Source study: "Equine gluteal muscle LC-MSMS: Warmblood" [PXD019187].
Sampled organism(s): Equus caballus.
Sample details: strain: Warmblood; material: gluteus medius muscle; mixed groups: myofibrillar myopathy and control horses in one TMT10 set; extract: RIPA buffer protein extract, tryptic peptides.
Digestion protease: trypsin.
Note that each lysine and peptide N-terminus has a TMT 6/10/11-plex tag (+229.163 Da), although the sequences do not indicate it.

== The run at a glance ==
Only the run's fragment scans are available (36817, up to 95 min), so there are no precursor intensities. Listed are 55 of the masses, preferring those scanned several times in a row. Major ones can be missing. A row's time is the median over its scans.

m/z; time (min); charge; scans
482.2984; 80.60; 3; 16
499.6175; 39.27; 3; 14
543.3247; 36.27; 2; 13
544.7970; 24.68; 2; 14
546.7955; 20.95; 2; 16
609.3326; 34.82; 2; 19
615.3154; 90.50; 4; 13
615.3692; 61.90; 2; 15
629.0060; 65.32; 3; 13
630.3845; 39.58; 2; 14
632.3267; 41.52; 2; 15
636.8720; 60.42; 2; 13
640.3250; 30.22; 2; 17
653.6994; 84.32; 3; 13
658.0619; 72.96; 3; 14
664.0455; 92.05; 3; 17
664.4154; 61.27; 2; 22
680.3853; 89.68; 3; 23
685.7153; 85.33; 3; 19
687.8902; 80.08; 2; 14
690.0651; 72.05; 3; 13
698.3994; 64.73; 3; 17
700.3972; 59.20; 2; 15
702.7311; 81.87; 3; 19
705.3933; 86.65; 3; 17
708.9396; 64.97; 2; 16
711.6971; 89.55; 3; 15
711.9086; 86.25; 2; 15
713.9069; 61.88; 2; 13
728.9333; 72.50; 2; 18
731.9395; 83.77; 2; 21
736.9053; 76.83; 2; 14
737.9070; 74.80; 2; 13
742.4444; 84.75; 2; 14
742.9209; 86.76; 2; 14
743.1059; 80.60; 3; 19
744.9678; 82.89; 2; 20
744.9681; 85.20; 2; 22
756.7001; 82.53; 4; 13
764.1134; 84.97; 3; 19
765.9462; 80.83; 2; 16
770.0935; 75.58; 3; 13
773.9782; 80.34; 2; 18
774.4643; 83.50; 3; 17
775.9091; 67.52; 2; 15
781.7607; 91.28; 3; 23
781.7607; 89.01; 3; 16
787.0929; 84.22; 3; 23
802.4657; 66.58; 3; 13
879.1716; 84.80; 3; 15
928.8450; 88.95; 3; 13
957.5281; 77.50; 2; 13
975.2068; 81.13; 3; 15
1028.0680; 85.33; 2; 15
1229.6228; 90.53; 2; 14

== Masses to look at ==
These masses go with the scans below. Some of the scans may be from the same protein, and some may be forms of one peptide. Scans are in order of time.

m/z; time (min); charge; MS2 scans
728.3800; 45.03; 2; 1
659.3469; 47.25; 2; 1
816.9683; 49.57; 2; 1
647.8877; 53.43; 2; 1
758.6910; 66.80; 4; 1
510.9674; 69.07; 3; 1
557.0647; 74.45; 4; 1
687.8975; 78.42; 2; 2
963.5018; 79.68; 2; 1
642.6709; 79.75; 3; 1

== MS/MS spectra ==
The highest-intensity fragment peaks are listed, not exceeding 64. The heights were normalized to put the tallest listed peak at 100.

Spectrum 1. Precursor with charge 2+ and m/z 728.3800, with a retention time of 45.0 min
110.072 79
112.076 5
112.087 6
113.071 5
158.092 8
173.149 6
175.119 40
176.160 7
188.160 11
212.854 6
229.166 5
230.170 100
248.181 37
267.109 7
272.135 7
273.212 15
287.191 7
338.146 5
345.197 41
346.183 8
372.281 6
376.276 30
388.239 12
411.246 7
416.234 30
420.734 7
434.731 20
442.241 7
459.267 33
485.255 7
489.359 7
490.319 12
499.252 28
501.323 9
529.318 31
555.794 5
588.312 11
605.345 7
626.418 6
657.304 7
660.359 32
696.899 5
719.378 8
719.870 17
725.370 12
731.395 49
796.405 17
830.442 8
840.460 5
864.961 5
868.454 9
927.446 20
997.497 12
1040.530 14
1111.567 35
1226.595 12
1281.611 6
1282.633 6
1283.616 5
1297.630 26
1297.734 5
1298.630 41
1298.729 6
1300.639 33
Marked peaks:
110.072 immonium H
112.087 immonium R-NH3
158.092 y1-NH3
175.119 y1
230.170 intact tag
267.109 internal HE
272.135 y2-NH3
338.146 internal AHE
345.197 b1
346.183 y3
388.239 a2
416.234 b2
434.731 b6++
442.241 y4-NH3
459.267 y4
499.252 b7++
501.323 a3
529.318 b3
555.794 b8++
588.312 y5
660.359 b4
719.378 p-H2O++
719.870 p-NH3++
725.370 y6
731.395 b5
796.405 y7
840.460 a6
868.454 b6
927.446 y8
997.497 b7
1040.530 y9
1111.567 y10
Putative peptide: DALMAHELGNR
Certainty: 99%
From: Delta-aminolevulinic acid dehydratase (ALAD, A0A9L0RDT1)

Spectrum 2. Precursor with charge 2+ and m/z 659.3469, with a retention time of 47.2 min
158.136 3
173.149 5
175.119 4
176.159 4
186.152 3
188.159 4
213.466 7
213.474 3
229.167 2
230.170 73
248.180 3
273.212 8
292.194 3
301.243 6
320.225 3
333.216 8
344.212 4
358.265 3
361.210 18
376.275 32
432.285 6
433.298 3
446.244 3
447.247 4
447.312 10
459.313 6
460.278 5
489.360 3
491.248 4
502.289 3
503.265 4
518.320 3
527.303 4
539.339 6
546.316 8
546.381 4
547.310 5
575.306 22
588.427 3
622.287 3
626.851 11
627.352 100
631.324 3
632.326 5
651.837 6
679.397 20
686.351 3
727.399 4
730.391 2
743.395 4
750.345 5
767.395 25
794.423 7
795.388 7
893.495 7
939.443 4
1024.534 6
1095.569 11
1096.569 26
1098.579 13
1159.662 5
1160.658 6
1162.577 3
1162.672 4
Marked peaks:
230.170 intact tag
333.216 a1
358.265 y1-H2O
361.210 b1
376.275 y1
432.285 a2
459.313 y2-CH4SO
460.278 b2
547.310 a3
575.306 b3
627.352 p-CH4SO++
632.326 b4
679.397 y4-CH4SO
743.395 y4
767.395 a5
794.423 y5-CH4SO
795.388 b5
893.495 y6-CH4SO
Putative peptide: MVDGYM(ox)K
Certainty: 99%
From: [histone H3]-lysine(4) N-trimethyltransferase (SMYD1, A0A3Q2I5T8)

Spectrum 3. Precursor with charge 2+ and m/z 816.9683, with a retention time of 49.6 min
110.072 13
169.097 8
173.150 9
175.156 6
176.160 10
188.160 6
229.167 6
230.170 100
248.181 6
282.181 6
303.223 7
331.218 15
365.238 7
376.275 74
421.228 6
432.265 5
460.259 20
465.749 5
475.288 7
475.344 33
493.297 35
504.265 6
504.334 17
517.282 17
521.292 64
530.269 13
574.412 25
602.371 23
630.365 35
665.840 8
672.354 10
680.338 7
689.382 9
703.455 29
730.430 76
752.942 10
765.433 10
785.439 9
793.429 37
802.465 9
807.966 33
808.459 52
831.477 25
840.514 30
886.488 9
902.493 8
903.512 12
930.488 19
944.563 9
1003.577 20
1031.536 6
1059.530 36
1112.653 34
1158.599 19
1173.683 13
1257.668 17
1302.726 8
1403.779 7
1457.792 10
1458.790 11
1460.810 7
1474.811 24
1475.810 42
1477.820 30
Marked peaks:
110.072 immonium H
230.170 intact tag
303.223 a1
331.218 b1
376.275 y1
432.265 a2
460.259 b2
465.749 b6++
475.344 y2
517.282 b3
530.269 b7++
574.412 y3
602.371 a4
630.365 b4
703.455 y4
765.433 a5
793.429 b5
807.966 p-H2O++
808.459 p-NH3++
840.514 y5
902.493 a6
930.488 b6
1003.577 y6
1031.536 a7
1059.530 b7
1158.599 b8
1173.683 y8
1257.668 b9
1302.726 y9
Putative peptide: TEGLYHEVVK
Certainty: 99%
From: [histone H3]-lysine(4) N-trimethyltransferase (SMYD1, A0A3Q2I5T8)

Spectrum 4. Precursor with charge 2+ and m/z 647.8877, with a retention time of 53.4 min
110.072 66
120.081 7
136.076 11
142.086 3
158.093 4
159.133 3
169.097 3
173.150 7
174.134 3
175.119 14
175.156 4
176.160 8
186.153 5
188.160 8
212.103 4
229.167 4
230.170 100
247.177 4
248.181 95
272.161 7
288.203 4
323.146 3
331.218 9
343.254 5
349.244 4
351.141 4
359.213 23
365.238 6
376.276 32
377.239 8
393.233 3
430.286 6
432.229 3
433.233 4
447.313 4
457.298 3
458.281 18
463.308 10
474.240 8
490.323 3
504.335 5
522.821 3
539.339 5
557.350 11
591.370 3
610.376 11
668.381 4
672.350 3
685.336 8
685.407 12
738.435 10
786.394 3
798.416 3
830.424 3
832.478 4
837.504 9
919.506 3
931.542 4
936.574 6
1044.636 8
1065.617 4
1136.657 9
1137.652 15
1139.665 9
Marked peaks:
120.081 immonium F
230.170 intact tag
331.218 a1
359.213 b1
376.276 y1
430.286 a2
458.281 b2
463.308 y2
539.339 b3-H2O
557.350 b3
610.376 y3
668.381 b4-NH3
685.407 b4
738.435 y4
832.478 b5
837.504 y5
919.506 b6
936.574 y6
Putative peptide: EVVQFSK
Certainty: 99%
From: [histone H3]-lysine(4) N-trimethyltransferase (SMYD1, A0A3Q2I5T8)

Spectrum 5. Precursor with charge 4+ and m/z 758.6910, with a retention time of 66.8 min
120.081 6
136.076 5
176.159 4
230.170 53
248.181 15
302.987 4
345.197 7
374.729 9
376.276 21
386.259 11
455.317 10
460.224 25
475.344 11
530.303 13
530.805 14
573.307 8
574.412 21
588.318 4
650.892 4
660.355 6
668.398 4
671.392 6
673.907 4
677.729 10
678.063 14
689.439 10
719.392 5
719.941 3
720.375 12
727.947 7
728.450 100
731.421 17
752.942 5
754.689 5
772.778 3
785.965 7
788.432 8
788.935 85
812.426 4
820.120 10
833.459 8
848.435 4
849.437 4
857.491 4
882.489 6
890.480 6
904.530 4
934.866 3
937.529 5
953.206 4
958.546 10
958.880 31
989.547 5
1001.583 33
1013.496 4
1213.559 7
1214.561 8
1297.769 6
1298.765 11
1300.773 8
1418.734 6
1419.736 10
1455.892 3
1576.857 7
Marked peaks:
120.081 immonium F
230.170 intact tag
345.197 b1
376.276 y1
455.317 internal PK
460.224 b2
475.344 y2
573.307 b3
574.412 y3
588.318 internal KDD
673.907 b8++
677.729 b12+++
678.063 b12+++ 13C
689.439 y4
719.941 y9-NH3++
720.375 b4
728.450 y9++
731.421 b9++
785.965 y10++
788.935 b10++
820.120 b16+++
833.459 b5
882.489 internal PKPSQD
890.480 b6
904.530 y6
989.547 b7
1001.583 y7
1455.892 y9
1576.857 b10
Putative peptide: DDLFLGVKDDPKPSQDVVK
Certainty: 99%
From: [histone H3]-lysine(4) N-trimethyltransferase (SMYD1, A0A3Q2I5T8)

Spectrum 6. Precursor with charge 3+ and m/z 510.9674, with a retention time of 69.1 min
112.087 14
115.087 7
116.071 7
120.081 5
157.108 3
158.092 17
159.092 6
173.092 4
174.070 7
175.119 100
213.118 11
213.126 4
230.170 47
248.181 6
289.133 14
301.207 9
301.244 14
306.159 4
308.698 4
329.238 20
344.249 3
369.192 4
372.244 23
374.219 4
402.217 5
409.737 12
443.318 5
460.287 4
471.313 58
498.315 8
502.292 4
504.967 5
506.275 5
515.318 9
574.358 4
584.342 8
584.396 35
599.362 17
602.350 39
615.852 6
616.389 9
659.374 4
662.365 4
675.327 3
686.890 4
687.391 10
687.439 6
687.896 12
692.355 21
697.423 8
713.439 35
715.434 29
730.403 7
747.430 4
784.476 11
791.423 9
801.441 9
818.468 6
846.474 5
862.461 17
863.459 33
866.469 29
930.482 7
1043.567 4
Marked peaks:
112.087 immonium R-NH3
157.108 y1-H2O
158.092 y1-NH3
173.092 internal TA
175.119 y1
230.170 intact tag
301.207 b1
308.698 y5++
344.249 a2
372.244 b2
374.219 y6++
409.737 y7++
443.318 a3
471.313 b3
498.315 y4-NH3
504.967 p-H2O+++
584.396 b4
599.362 y5-NH3
615.852 y11++
616.389 y5
713.439 b5
730.403 y6-NH3
747.430 y6
784.476 b6
801.441 y7-NH3
818.468 y7
930.482 y8-NH3
1043.567 y9-NH3
Putative peptide: AAVLEAMTALRR
Certainty: 99%
From: Delta-aminolevulinic acid dehydratase (ALAD, A0A9L0RDT1)

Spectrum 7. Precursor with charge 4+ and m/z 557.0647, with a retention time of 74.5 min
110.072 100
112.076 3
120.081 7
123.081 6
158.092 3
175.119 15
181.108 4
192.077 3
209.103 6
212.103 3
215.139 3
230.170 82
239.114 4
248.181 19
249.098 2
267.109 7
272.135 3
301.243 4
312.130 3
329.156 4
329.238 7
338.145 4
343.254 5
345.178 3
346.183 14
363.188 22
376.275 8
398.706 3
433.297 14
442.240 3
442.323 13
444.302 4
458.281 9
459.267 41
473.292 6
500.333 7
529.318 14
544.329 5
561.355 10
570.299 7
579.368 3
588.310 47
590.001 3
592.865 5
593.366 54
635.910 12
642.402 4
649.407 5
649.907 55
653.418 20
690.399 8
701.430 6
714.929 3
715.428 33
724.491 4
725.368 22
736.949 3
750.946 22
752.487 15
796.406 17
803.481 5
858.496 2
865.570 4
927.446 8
Compared with scan 1, this peptide measures about 769.48 Da heavier. Recurring here: that scan's y1, y3, y4, y5, y6, y7 and y8.
Marked peaks:
110.072 immonium H
158.092 y1-NH3
175.119 y1
181.108 internal AH-CO
209.103 internal AH
230.170 intact tag
239.114 internal HE-CO
249.098 internal HE-H2O
267.109 internal HE
272.135 y2-NH3
301.243 a1
329.156 y3-NH3
329.238 b1
338.145 internal AHE
346.183 y3
363.188 y6++
398.706 y7++
442.240 y4-NH3
458.281 b2
459.267 y4
473.292 internal KD
500.333 b5++
529.318 b3
544.329 internal KDA
570.299 y5-H2O
588.310 y5
590.001 y14+++
593.366 b7++
642.402 b4
649.907 b8++
715.428 b9++
725.368 y6
750.946 b10++
796.406 y7
927.446 y8
Putative peptide: VEAIKDALMAHELGNR
Certainty: 99%
From: Delta-aminolevulinic acid dehydratase (ALAD, A0A9L0RDT1)
Likely co-fragmented peptide: IVPNVLLEQGK, 3+, precursor 556.68. Ions: y1 376.275, y2 433.297, b2 442.323, y3 561.355, b4 653.418, y4 690.399, b5 752.487, y5 803.481, b6 865.570

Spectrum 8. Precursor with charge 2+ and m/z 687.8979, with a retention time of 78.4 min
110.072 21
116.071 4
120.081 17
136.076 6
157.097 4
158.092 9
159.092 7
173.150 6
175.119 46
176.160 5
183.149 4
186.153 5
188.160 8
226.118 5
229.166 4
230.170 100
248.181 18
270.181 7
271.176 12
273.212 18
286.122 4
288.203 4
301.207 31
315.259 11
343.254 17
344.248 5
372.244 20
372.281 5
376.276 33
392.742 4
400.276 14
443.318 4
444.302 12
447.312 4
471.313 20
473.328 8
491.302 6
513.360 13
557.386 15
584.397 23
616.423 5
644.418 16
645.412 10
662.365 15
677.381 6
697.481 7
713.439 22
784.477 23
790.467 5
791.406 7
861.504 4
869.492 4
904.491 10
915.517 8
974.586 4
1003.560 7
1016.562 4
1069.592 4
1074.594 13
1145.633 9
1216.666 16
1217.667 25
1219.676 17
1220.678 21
Relative to scan 6, the neutral mass is about 156.10 Da lighter. The peaks in common include scan 6's b1, b2, b3, b4, b5, b6 and y1. Moved by the same mass: scan 6's y7 to 662.365 (y6 here).
Marked peaks:
158.092 y1-NH3
175.119 y1
230.170 intact tag
271.176 y2-NH3
273.212 a1
288.203 y2
301.207 b1
344.248 a2
372.244 b2
443.318 a3
471.313 b3
584.397 b4
662.365 y6
713.439 b5
784.477 b6
791.406 y7
904.491 y8
915.517 b7
1003.560 y9
1016.562 b8
1069.592 b9-H2O
1074.594 y10
Putative peptide: AAVLEAMTALR
Certainty: 99%
From: Delta-aminolevulinic acid dehydratase (ALAD, A0A9L0RDT1)

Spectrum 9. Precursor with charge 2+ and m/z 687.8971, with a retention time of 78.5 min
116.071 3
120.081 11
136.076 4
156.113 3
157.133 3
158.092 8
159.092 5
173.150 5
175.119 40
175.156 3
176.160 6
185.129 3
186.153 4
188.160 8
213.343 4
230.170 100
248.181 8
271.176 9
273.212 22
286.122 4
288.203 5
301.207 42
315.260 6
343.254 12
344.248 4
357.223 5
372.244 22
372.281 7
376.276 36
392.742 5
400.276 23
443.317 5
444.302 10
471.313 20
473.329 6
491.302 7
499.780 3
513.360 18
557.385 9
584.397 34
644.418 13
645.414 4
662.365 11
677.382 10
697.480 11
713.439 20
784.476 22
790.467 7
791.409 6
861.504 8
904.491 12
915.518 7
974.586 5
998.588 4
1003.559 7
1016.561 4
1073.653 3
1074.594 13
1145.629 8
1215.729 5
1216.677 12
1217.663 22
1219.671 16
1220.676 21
The same precursor as scan 8 and at about the same time. Shared peaks include scan 8's b8, y1, y2, y6, y7, y8, y9 and y10.
Marked peaks:
157.133 internal AL-CO
158.092 y1-NH3
175.119 y1
185.129 internal AL
230.170 intact tag
271.176 y2-NH3
273.212 a1
288.203 y2
301.207 b1
344.248 a2
372.244 b2
443.317 a3
471.313 b3
584.397 b4
662.365 y6
713.439 b5
784.476 b6
791.409 y7
904.491 y8
915.518 b7
1003.559 y9
1016.561 b8
1074.594 y10
Putative peptide: AAVLEAMTALR
Certainty: 99%
From: Delta-aminolevulinic acid dehydratase (ALAD, A0A9L0RDT1)

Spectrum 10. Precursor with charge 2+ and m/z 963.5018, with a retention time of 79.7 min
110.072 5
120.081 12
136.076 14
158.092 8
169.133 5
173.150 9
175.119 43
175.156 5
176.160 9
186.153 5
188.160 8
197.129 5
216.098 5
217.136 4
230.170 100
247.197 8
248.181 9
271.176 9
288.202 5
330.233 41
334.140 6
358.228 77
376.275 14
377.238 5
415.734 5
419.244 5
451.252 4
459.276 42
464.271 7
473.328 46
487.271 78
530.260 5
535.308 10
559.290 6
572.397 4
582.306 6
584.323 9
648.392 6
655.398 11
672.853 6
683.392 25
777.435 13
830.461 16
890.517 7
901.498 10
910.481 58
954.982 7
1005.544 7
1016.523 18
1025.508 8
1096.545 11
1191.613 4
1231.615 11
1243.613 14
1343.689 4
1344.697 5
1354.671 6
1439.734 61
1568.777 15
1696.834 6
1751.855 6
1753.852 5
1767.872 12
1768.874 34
Marked peaks:
120.081 immonium F
136.076 immonium Y
158.092 y1-NH3
169.133 internal PV-CO
175.119 y1
197.129 internal PV
216.098 internal TN
230.170 intact tag
271.176 y2-NH3
288.202 y2
330.233 a1
334.140 internal FAD
358.228 b1
419.244 y3
459.276 a2
487.271 b2
530.260 internal PVFAD
582.306 y4
584.323 b3
655.398 a4
683.392 b4
830.461 b5
901.498 b6
910.481 y7
954.982 p-NH3++
1016.523 b7
1025.508 y8
1096.545 y9
1231.615 b9
1243.613 y10
1344.697 b10
1439.734 y12
1568.777 y13
Putative peptide: QEPVFADTNLYMLR
Certainty: 99%
From: [histone H3]-lysine(4) N-trimethyltransferase (SMYD1, A0A3Q2I5T8)

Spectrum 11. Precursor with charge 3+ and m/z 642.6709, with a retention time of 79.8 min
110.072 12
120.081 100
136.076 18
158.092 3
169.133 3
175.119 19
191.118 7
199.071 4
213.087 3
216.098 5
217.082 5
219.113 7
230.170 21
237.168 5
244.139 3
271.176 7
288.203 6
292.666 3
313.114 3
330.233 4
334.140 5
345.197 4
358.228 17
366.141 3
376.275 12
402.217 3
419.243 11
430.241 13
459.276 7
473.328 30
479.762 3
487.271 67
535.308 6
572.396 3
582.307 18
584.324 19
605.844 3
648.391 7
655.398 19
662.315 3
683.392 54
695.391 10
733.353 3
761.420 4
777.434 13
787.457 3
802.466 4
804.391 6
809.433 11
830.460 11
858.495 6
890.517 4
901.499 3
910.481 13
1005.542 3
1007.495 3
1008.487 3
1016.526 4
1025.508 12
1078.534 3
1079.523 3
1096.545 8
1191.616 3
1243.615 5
The same neutral mass as scan 10, at another charge and at about the same time. Recurring here: that scan's y1, y2, y3, y4, y7, y8, y9 and y10.
Marked peaks:
120.081 immonium F
136.076 immonium Y
158.092 y1-NH3
175.119 y1
191.118 internal FA-CO
199.071 internal DT-H2O
216.098 internal TN
217.082 internal DT
219.113 internal FA
230.170 intact tag
271.176 y2-NH3
288.203 y2
330.233 a1
334.140 internal FAD
358.228 b1
402.217 y3-NH3
419.243 y3
459.276 a2
487.271 b2
582.307 y4
584.324 b3
655.398 a4
683.392 b4
695.391 y5
802.466 a5
809.433 y6
830.460 b5
901.499 b6
910.481 y7
1007.495 y8-H2O
1008.487 y8-NH3
1016.526 b7
1025.508 y8
1078.534 y9-H2O
1079.523 y9-NH3
1096.545 y9
1243.615 y10
Putative peptide: QEPVFADTNLYMLR
Certainty: 99%
From: [histone H3]-lysine(4) N-trimethyltransferase (SMYD1, A0A3Q2I5T8)

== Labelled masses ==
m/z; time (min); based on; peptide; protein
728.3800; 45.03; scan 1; DALMAHELGNR; ALAD
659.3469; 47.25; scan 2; MVDGYM(ox)K; SMYD1
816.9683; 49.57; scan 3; TEGLYHEVVK; SMYD1
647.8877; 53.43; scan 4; EVVQFSK; SMYD1
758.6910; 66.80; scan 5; DDLFLGVKDDPKPSQDVVK; SMYD1
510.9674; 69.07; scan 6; AAVLEAMTALRR; ALAD
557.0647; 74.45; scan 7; VEAIKDALMAHELGNR; ALAD
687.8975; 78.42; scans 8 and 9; AAVLEAMTALR; ALAD
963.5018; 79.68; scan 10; QEPVFADTNLYMLR; SMYD1
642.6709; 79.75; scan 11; QEPVFADTNLYMLR; SMYD1

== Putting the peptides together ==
- Scans 1, 6, 7, 8 and 9: 4 peptides of Delta-aminolevulinic acid dehydratase (ALAD, A0A9L0RDT1). These scans cover residues 223-238 and 346-357 of its 377 residues.
- Scans 2, 3, 4, 5, 10 and 11: 5 peptides of [histone H3]-lysine(4) N-trimethyltransferase (SMYD1, A0A3Q2I5T8). These scans cover residues 346-371, 382-391, 400-413 and 438-444 of its 551 residues.